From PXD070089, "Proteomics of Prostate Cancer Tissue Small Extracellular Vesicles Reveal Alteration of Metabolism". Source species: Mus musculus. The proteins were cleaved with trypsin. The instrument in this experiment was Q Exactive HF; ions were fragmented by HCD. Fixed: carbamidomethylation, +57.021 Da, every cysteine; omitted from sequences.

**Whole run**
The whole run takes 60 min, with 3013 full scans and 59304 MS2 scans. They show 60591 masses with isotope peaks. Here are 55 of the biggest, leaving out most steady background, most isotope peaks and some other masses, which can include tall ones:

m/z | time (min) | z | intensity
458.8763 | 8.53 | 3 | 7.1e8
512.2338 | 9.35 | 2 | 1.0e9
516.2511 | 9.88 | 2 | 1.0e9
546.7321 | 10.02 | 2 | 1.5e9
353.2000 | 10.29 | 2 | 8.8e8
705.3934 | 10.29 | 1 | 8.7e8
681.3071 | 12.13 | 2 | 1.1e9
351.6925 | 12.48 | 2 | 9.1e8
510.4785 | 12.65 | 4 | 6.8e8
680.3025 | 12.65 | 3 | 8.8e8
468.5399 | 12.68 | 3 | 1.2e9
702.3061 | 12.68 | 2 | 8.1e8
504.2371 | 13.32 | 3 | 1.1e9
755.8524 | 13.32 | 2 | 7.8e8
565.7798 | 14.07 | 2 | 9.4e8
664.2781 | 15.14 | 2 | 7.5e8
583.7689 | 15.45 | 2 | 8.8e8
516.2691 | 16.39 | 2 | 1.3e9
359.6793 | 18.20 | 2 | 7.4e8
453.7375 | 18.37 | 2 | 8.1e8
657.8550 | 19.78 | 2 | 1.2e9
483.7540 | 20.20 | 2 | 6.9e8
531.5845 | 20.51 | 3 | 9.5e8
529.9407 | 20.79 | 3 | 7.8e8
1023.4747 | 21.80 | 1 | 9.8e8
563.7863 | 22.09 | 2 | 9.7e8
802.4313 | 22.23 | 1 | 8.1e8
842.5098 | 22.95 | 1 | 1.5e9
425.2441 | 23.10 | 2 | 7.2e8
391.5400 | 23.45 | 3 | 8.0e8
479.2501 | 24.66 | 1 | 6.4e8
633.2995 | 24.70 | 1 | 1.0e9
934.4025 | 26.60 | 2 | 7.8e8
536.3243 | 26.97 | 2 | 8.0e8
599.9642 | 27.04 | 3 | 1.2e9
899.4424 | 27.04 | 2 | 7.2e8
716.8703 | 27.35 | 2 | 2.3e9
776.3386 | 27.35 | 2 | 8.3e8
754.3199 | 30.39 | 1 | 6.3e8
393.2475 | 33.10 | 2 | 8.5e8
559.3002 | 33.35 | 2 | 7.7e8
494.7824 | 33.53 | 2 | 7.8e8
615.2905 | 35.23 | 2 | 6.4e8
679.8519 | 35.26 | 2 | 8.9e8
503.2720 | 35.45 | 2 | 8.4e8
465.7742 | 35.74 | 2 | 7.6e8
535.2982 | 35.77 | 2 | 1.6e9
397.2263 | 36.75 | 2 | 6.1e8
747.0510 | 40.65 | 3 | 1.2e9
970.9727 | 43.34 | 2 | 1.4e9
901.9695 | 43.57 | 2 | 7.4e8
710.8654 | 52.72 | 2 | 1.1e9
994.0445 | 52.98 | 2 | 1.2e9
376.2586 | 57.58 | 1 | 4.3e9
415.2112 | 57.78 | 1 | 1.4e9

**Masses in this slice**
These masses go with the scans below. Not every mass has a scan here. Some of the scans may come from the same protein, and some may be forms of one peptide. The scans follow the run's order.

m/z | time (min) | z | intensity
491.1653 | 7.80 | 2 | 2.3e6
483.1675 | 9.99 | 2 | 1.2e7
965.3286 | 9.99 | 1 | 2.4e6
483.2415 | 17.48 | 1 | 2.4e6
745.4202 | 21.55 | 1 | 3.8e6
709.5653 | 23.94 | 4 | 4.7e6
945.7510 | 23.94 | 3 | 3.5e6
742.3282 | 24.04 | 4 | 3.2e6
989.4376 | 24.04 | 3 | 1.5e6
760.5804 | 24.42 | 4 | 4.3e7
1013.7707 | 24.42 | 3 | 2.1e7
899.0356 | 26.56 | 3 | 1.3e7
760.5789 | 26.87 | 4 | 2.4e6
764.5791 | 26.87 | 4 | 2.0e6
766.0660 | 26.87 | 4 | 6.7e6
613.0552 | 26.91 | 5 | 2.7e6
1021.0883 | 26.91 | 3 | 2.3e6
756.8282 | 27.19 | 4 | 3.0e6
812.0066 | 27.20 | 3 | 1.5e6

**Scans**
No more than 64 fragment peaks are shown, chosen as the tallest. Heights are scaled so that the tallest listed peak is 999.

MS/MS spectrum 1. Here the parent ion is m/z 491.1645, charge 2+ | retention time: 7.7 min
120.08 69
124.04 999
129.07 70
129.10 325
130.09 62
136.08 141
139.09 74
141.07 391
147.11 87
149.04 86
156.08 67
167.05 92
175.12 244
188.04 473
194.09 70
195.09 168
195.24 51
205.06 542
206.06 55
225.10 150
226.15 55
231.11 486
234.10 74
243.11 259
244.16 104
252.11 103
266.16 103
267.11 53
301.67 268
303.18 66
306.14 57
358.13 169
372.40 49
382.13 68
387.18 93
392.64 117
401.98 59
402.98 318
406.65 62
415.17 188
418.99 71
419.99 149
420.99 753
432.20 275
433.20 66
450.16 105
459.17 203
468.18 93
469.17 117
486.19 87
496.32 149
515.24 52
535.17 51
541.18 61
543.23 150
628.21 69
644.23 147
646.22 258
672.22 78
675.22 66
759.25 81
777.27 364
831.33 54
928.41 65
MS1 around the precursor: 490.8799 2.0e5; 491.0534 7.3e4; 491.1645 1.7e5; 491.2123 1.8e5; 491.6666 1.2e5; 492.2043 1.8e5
Annotation: {"243.11": "y2+", "358.13": "y3+", "486.19": "y4+", "646.22": "y5+", "777.27": "y6+", "205.06": "b2+", "225.10": "y2-H2O+", "468.18": "y4-H2O+", "469.17": "y4-NH3+", "628.21": "y5-H2O+", "759.25": "y6-H2O+", "141.07": "b2-CH4SO+", "675.22": "b6-CH4SO+", "459.17": "precursor-CH4SO++", "541.18": "int CQDH"}
Peptide call: GM[+15.9949]MCQDHS (0.99)
From: Mucin-2 (Fcgbpl1, E9PVG8)

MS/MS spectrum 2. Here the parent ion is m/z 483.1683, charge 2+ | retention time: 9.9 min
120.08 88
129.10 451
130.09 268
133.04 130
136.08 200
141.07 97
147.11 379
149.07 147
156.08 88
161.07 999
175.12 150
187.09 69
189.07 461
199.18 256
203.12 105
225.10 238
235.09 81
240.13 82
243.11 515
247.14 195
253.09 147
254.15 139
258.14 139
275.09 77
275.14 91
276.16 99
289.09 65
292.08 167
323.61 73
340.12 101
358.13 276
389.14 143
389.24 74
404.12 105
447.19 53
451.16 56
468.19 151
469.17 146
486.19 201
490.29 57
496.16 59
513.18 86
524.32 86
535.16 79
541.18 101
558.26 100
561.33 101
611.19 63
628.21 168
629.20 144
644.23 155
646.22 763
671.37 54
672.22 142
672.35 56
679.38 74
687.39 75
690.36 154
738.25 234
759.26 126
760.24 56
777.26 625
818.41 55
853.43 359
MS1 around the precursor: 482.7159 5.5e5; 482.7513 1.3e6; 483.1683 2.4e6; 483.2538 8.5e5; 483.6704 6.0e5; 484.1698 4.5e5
Compared with scan 1, this peptide measures about 15.99 Da lighter. Shared peaks include scan 1's y2+, y3+, y4+, y5+ and y6+. Moved by the same mass: that scan's b2+ to 189.07.
Annotation: {"243.11": "y2+", "358.13": "y3+", "486.19": "y4+", "646.22": "y5+", "323.61": "y5++", "777.26": "y6+", "389.14": "y6++", "189.07": "b2+", "225.10": "y2-H2O+", "340.12": "y3-H2O+", "468.19": "y4-H2O+", "469.17": "y4-NH3+", "628.21": "y5-H2O+", "629.20": "y5-NH3+", "759.26": "y6-H2O+", "760.24": "y6-NH3+", "161.07": "a2+", "253.09": "int DH", "289.09": "int CQ", "292.08": "int MC", "404.12": "int CQD", "535.16": "int MCQD", "133.04": "immonium C(cam)"}
Peptide call: GMMCQDHS (0.99)
From: Mucin-2 (Fcgbpl1, E9PVG8)

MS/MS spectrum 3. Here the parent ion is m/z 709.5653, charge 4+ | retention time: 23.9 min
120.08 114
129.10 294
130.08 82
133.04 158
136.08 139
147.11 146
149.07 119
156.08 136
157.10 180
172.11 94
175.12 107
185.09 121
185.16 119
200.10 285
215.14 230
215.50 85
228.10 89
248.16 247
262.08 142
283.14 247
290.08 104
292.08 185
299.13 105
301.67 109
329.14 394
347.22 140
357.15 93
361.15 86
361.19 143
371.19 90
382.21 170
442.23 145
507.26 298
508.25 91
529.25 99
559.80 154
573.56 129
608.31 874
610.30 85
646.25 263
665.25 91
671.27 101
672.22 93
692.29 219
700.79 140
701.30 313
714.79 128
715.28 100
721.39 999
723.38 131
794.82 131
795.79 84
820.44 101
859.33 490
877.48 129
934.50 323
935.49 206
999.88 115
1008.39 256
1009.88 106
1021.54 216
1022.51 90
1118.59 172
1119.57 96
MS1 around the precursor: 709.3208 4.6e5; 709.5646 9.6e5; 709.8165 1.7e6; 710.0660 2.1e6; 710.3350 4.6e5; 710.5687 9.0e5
Annotation: {"147.11": "y1+", "248.16": "y2+", "347.22": "y3+", "507.26": "y4+", "608.31": "y5+", "721.39": "y6+", "361.19": "y6++", "877.48": "y8+", "934.50": "y9+", "1021.54": "y10+", "1118.59": "y11+", "559.80": "y11++", "292.08": "b2+", "672.22": "b5+", "665.25": "b11++", "714.79": "b12++", "859.33": "b14++", "1008.39": "b18++", "129.10": "y1-H2O+", "130.08": "y1-NH3+", "999.88": "b18-NH3++", "157.10": "int GV", "185.09": "int PS", "215.14": "int LT", "262.08": "int TC", "283.14": "int PGQ", "382.21": "int PGQV", "133.04": "immonium C(cam)"}
Peptide call: MCQDHSCKPGQVCEPSGGVLTCVTK (0.99)
From: Mucin-2 (Fcgbpl1, E9PVG8)

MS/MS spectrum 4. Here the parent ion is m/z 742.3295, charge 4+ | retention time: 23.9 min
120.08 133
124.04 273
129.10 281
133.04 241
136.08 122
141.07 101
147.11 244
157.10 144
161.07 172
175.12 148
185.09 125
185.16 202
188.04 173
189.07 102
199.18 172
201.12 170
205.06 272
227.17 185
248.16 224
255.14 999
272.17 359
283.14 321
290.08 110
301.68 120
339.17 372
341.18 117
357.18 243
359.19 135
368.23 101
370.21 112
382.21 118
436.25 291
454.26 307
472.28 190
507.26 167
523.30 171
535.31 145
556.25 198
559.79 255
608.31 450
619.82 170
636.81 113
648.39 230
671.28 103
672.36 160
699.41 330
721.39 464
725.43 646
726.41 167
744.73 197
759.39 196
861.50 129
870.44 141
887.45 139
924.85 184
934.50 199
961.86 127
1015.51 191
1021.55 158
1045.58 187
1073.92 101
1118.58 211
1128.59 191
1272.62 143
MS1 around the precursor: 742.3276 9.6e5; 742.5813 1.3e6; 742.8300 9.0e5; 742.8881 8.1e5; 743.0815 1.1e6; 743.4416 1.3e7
Relative to scan 3, the neutral mass is about 131.06 Da heavier. The peaks in common include scan 3's y2+, y4+, y5+, y6+, y9+, y10+, y11+ and y11++. Shifted by that mass, divided by the ion's charge: scan 3's b14++ to 924.85 (b15++ here), b18++ to 1073.92 (b19++ here).
Annotation: {"147.11": "y1+", "248.16": "y2+", "507.26": "y4+", "608.31": "y5+", "721.39": "y6+", "934.50": "y9+", "1021.55": "y10+", "1118.58": "y11+", "559.79": "y11++", "924.85": "b15++", "1073.92": "b19++", "129.10": "y1-H2O+", "133.04": "immonium C(cam)"}
Peptide call: MMCQDHSCKPGQVCEPSGGVLTCVTK (0.90)
From: Mucin-2 (Fcgbpl1, E9PVG8)

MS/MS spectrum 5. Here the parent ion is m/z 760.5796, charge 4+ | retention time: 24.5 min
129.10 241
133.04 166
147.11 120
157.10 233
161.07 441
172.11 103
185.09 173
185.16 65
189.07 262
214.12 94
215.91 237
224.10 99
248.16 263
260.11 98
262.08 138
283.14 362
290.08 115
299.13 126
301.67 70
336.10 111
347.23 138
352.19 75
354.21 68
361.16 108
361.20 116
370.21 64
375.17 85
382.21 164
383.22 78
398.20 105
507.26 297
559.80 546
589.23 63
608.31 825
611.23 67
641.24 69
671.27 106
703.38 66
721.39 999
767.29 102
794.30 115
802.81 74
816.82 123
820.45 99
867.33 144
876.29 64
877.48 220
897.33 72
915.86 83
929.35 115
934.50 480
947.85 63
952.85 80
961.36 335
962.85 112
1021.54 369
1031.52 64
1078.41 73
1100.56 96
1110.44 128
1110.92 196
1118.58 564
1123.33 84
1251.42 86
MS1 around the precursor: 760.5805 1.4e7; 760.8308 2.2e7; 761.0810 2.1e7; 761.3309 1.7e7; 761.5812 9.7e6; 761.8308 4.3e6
Compared with scan 4, this peptide measures about 73.00 Da heavier. Shared peaks include that scan's y2+, y4+, y5+, y6+, y9+, y10+, y11+ and y11++. Shifted by that mass, divided by the ion's charge: scan 4's b15++ to 961.36 (b16++ here), b19++ to 1110.44 (b20++ here).
Annotation: {"147.11": "y1+", "248.16": "y2+", "347.23": "y3+", "507.26": "y4+", "608.31": "y5+", "721.39": "y6+", "361.20": "y6++", "820.45": "y7+", "877.48": "y8+", "934.50": "y9+", "1021.54": "y10+", "1118.58": "y11+", "559.80": "y11++", "189.07": "b2+", "336.10": "b3+", "876.29": "b7+", "1123.33": "b9+", "1251.42": "b10+", "767.29": "b13++", "816.82": "b14++", "961.36": "b16++", "641.24": "b16+++", "1110.44": "b20++", "129.10": "y1-H2O+", "703.38": "y6-H2O+", "352.19": "y6-H2O++", "1100.56": "y11-H2O+", "952.85": "b16-NH3++", "161.07": "a2+", "157.10": "int GV", "185.09": "int PS", "214.12": "int GGV", "260.11": "int VC", "262.08": "int TC", "283.14": "int PGQ", "290.08": "int CE", "299.13": "int PSGG", "375.17": "int LTC", "382.21": "int PGQV", "398.20": "int PSGGV", "133.04": "immonium C(cam)"}
Peptide call: GMM[+15.9949]CQDHSCKPGQVCEPSGGVLTCVTK (0.95)
From: Mucin-2 (Fcgbpl1, E9PVG8)

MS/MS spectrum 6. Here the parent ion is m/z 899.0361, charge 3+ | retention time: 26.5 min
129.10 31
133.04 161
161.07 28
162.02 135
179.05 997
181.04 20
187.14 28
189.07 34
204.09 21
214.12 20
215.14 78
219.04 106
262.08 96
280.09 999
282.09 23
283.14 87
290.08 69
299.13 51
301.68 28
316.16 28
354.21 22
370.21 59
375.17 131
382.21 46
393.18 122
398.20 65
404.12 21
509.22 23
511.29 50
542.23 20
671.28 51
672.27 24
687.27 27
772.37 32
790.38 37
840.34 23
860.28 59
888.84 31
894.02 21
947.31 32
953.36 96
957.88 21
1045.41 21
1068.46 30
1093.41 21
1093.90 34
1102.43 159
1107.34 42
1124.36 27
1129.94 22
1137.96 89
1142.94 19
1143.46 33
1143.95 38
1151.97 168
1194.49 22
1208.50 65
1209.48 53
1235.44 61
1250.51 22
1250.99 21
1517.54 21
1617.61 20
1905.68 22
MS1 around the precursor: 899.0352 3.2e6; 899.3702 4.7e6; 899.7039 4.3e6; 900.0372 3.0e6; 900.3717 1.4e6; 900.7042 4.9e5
Annotation: {"179.05": "y1+", "280.09": "y2+", "393.18": "y3+", "790.38": "y8+", "189.07": "b2+", "860.28": "b7+", "947.31": "b8+", "1107.34": "b9+", "1235.44": "b10+", "888.84": "b15++", "1905.68": "b16+", "953.36": "b16++", "1045.41": "b18++", "1102.43": "b20++", "1151.97": "b21++", "1208.50": "b22++", "262.08": "y2-H2O+", "375.17": "y3-H2O+", "772.37": "y8-H2O+", "1093.41": "b20-H2O++", "1093.90": "b20-NH3++", "1142.94": "b21-H2O++", "1143.46": "b21-NH3++", "1250.51": "b23-NH3++", "161.07": "a2+", "187.14": "int LT-CO", "214.12": "int GGV", "215.14": "int LT", "283.14": "int PGQ", "290.08": "int CE", "299.13": "int PSGG", "382.21": "int PGQV", "398.20": "int PSGGV", "404.12": "int CQD", "511.29": "int PSGGVL", "671.28": "int PGQVCE", "133.04": "immonium C(cam)"}
Peptide call: GMMCQDHSCKPGQVCEPSGGVLTC (0.99)
From: Mucin-2 (Fcgbpl1, E9PVG8)

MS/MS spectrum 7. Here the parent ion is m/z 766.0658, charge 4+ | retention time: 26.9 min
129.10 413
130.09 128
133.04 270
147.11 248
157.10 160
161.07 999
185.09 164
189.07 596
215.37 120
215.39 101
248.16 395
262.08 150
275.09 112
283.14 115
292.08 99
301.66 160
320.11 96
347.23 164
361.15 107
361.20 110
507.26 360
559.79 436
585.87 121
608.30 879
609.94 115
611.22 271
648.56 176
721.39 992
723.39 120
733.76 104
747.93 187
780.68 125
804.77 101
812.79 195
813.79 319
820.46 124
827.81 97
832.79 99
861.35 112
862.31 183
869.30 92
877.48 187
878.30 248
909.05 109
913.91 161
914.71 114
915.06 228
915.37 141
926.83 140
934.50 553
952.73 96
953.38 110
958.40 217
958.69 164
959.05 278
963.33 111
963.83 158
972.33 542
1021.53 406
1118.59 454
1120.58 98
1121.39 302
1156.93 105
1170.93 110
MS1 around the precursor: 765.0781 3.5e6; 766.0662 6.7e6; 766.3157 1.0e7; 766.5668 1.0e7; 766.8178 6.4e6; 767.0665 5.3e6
Against scan 5, this peptide measures about 21.94 Da heavier. Shared peaks include scan 5's y6+, y6++, y7+, y8+, y9+, y10+, y11+ and y11++. Shifted by that mass, divided by the ion's charge: scan 5's b16++ to 972.33, b16+++ to 648.56, b20++ to 1121.39.
Annotation: {"147.11": "y1+", "248.16": "y2+", "347.23": "y3+", "507.26": "y4+", "608.30": "y5+", "721.39": "y6+", "361.20": "y6++", "820.46": "y7+", "877.48": "y8+", "934.50": "y9+", "1021.53": "y10+", "1118.59": "y11+", "559.79": "y11++", "913.91": "y17++", "914.71": "y24+++", "958.40": "y25+++", "189.07": "b2+", "320.11": "b3+", "972.33": "b16++", "648.56": "b16+++", "1121.39": "b20++", "747.93": "b20+++", "1170.93": "b21++", "129.10": "y1-H2O+", "130.09": "y1-NH3+", "963.33": "b16-H2O++", "963.83": "b16-NH3++", "161.07": "a2+", "157.10": "int GV", "185.09": "int PS", "262.08": "int TC", "283.14": "int PGQ", "292.08": "int MC", "361.15": "int TCV", "133.04": "immonium C(cam)"}
Peptide call: GMMCQDHSCKPGQVCEPSGGVLTCVTK with a calcium ion in place of two protons (+37.947 Da) (unlocalised) (0.90)
From: Mucin-2 (Fcgbpl1, E9PVG8)

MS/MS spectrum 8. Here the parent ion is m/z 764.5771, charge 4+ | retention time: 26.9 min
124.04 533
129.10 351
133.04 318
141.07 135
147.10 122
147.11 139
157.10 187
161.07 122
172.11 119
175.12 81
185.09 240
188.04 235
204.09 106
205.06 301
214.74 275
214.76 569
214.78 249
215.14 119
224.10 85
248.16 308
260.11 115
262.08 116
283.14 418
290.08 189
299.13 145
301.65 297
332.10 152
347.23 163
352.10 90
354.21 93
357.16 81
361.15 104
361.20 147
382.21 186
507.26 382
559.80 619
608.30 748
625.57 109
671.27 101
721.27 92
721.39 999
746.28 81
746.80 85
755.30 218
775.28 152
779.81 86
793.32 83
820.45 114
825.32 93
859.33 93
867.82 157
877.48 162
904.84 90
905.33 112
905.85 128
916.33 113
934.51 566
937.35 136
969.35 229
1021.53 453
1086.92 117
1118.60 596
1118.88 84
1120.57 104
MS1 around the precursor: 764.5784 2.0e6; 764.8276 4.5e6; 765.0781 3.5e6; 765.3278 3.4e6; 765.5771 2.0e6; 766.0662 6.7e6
Relative to scan 5, this peptide measures about 15.99 Da heavier. Recurring here: scan 5's y6+, y6++, y7+, y8+, y9+, y10+, y11+ and y11++. Shifted by that mass, divided by the ion's charge: that scan's b2+ to 205.06, b3+ to 352.10, b13++ to 775.28, b16++ to 969.35.
Annotation: {"147.11": "y1+", "248.16": "y2+", "347.23": "y3+", "507.26": "y4+", "608.30": "y5+", "721.39": "y6+", "361.20": "y6++", "820.45": "y7+", "877.48": "y8+", "934.51": "y9+", "1021.53": "y10+", "1118.60": "y11+", "559.80": "y11++", "205.06": "b2+", "352.10": "b3+", "775.28": "b13++", "904.84": "b15++", "969.35": "b16++", "129.10": "y1-H2O+", "141.07": "b2-CH4SO+", "157.10": "int GV", "185.09": "int PS", "215.14": "int LT", "260.11": "int VC", "262.08": "int TC", "283.14": "int PGQ", "290.08": "int CE", "299.13": "int PSGG", "361.15": "int TCV", "382.21": "int PGQV", "133.04": "immonium C(cam)", "905.33": "b15++ isotope"}
Peptide call: GM[+15.9949]M[+15.9949]CQDHSCKPGQVCEPSGGVLTCVTK (0.98)
From: Mucin-2 (Fcgbpl1, E9PVG8)

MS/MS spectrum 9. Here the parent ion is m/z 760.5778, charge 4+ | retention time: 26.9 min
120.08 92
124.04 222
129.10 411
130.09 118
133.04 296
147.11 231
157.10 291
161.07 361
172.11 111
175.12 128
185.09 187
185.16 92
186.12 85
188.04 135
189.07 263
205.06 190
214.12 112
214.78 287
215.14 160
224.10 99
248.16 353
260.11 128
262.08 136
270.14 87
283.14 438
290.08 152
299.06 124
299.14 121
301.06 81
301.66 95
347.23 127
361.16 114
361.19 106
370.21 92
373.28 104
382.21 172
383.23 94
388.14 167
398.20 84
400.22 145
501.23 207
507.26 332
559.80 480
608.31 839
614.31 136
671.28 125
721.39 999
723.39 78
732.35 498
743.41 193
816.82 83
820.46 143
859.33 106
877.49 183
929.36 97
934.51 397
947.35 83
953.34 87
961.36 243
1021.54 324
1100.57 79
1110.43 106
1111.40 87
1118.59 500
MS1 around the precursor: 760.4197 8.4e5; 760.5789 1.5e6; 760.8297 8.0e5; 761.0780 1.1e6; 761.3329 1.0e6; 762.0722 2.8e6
The same precursor as scan 5, but 2 min later. A modification may sit on another residue here, which would move the fragments between the two sites. Recurring here: scan 5's y5+, y6+, y7+, y8+, y9+, y10+, y11+ and y11++.
Annotation: {"147.11": "y1+", "248.16": "y2+", "347.23": "y3+", "507.26": "y4+", "608.31": "y5+", "721.39": "y6+", "820.46": "y7+", "877.49": "y8+", "934.51": "y9+", "1021.54": "y10+", "1118.59": "y11+", "559.80": "y11++", "205.06": "b2+", "816.82": "b14++", "961.36": "b16++", "1110.43": "b20++", "129.10": "y1-H2O+", "130.09": "y1-NH3+", "1100.57": "y11-H2O+", "157.10": "int GV", "185.09": "int PS", "214.12": "int GGV", "215.14": "int LT", "260.11": "int VC", "262.08": "int TC", "283.14": "int PGQ", "290.08": "int CE", "299.14": "int PSGG", "382.21": "int PGQV", "398.20": "int PSGGV", "671.28": "int PGQVCE", "133.04": "immonium C(cam)"}
Peptide call: GM[+15.9949]MCQDHSCKPGQVCEPSGGVLTCVTK (0.80); or GMM[+15.9949]CQDHSCKPGQVCEPSGGVLTCVTK (0.20)
From: Mucin-2 (Fcgbpl1, E9PVG8)

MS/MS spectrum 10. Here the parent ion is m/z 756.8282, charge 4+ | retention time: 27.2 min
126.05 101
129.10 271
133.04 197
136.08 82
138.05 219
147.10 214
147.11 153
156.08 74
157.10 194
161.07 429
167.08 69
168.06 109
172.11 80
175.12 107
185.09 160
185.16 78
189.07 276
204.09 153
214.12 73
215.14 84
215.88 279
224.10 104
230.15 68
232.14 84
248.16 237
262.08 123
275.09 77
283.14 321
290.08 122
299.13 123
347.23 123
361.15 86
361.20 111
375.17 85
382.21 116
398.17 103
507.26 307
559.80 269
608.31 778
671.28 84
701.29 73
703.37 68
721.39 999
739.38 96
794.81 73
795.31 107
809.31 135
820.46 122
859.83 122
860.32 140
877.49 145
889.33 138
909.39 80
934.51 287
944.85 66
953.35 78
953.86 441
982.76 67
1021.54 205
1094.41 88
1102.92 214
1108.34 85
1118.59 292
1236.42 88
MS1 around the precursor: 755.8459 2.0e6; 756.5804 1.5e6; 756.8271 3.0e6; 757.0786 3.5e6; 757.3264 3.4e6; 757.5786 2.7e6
Relative to scan 5, the neutral mass is about 15.01 Da lighter. Recurring here: scan 5's y6+, y6++, y7+, y8+, y9+, y10+, y11+ and y11++. Shifted by that mass, divided by the ion's charge: that scan's b9+ to 1108.34, b10+ to 1236.42, b14++ to 809.31, b16++ to 953.86, b20++ to 1102.92.
Annotation: {"147.11": "y1+", "248.16": "y2+", "347.23": "y3+", "507.26": "y4+", "608.31": "y5+", "721.39": "y6+", "361.20": "y6++", "820.46": "y7+", "877.49": "y8+", "934.51": "y9+", "1021.54": "y10+", "1118.59": "y11+", "559.80": "y11++", "189.07": "b2+", "1108.34": "b9+", "1236.42": "b10+", "809.31": "b14++", "889.33": "b15++", "953.86": "b16++", "1102.92": "b20++", "129.10": "y1-H2O+", "230.15": "y2-H2O+", "703.37": "y6-H2O+", "944.85": "b16-H2O++", "1094.41": "b20-NH3++", "161.07": "a2+", "157.10": "int GV", "167.08": "int PS-H2O", "185.09": "int PS", "214.12": "int GGV", "215.14": "int LT", "262.08": "int TC", "283.14": "int PGQ", "290.08": "int CQ[+0.9840]", "299.13": "int PSGG", "361.15": "int TCV", "375.17": "int LTC", "382.21": "int PGQV", "671.28": "int PGQVCE", "133.04": "immonium C(cam)"}
Peptide call: GMMCQ[+0.9840]DHSCKPGQVCEPSGGVLTCVTK (0.85)
From: Mucin-2 (Fcgbpl1, E9PVG8)

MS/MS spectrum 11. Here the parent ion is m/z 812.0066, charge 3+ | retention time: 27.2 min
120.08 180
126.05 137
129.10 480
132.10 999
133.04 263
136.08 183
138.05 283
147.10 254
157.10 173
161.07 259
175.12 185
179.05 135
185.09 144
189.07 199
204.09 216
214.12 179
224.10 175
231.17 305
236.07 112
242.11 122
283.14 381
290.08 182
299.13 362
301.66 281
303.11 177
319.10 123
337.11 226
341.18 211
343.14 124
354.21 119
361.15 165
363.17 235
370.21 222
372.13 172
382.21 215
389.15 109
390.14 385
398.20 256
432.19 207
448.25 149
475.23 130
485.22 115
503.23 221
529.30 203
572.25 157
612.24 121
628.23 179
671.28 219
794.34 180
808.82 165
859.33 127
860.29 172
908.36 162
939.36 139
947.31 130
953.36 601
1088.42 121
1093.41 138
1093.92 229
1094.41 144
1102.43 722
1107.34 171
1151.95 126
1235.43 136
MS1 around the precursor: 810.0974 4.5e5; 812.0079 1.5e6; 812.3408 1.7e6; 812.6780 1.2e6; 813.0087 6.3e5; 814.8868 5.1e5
Compared with scan 6, the neutral mass is about 261.09 Da lighter. Recurring here: scan 6's b2+, b7+, b8+, b9+, b10+, b16++, b20++ and b21++. Shifted by that mass: that scan's y8+ to 529.30 (y6+ here).
Annotation: {"132.10": "y1+", "231.17": "y2+", "529.30": "y6+", "189.07": "b2+", "860.29": "b7+", "947.31": "b8+", "1107.34": "b9+", "1235.43": "b10+", "808.82": "b14++", "953.36": "b16++", "1102.43": "b20++", "1151.95": "b21++", "1093.41": "b20-H2O++", "1093.92": "b20-NH3++", "161.07": "a2+", "214.12": "int GGV", "224.10": "int PSG-H2O", "242.11": "int PSG", "283.14": "int PGQ", "299.13": "int PSGG", "382.21": "int PGQV", "389.15": "int VCE", "398.20": "int PSGGV", "671.28": "int PGQVCE", "133.04": "immonium C(cam)"}
Peptide call: GMMCQDHSCKPGQVCEPSGGVL (0.90)
From: Mucin-2 (Fcgbpl1, E9PVG8)

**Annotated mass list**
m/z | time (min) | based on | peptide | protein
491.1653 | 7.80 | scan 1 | GM[+15.9949]MCQDHS | Fcgbpl1
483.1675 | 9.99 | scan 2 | GMMCQDHS | Fcgbpl1
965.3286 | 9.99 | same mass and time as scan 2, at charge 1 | GMMCQDHS | Fcgbpl1
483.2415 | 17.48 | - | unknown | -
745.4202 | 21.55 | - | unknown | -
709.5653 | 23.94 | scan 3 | MCQDHSCKPGQVCEPSGGVLTCVTK | Fcgbpl1
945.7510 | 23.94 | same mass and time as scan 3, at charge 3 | MCQDHSCKPGQVCEPSGGVLTCVTK | Fcgbpl1
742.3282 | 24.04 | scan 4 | MMCQDHSCKPGQVCEPSGGVLTCVTK | Fcgbpl1
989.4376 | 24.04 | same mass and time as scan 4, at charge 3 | MMCQDHSCKPGQVCEPSGGVLTCVTK | Fcgbpl1
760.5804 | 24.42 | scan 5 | GMM[+15.9949]CQDHSCKPGQVCEPSGGVLTCVTK | Fcgbpl1
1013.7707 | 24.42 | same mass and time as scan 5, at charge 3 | GMM[+15.9949]CQDHSCKPGQVCEPSGGVLTCVTK | Fcgbpl1
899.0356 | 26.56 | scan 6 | GMMCQDHSCKPGQVCEPSGGVLTC | Fcgbpl1
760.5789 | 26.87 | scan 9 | GM[+15.9949]MCQDHSCKPGQVCEPSGGVLTCVTK (site uncertain) | Fcgbpl1
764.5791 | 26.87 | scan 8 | GM[+15.9949]M[+15.9949]CQDHSCKPGQVCEPSGGVLTCVTK | Fcgbpl1
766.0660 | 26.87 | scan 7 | GMMCQDHSCKPGQVCEPSGGVLTCVTK plus a calcium ion in place of two protons (+37.947 Da), site not determined | Fcgbpl1
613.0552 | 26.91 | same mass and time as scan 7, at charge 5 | GMMCQDHSCKPGQVCEPSGGVLTCVTK with a calcium ion in place of two protons (+37.947 Da) (unlocalised) | Fcgbpl1
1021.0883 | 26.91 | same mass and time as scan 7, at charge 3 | GMMCQDHSCKPGQVCEPSGGVLTCVTK and a calcium ion in place of two protons (+37.947 Da), position not fixed by the fragments | Fcgbpl1
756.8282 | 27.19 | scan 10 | GMMCQ[+0.9840]DHSCKPGQVCEPSGGVLTCVTK | Fcgbpl1
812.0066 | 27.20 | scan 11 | GMMCQDHSCKPGQVCEPSGGVL | Fcgbpl1

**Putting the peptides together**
- Scans 1, 2, 3, 4, 5, 6, 7, 8, 9, 10 and 11: 6 peptides of Mucin-2 (Fcgbpl1, E9PVG8). These scans cover residues 1195-1221 of its 2581 residues.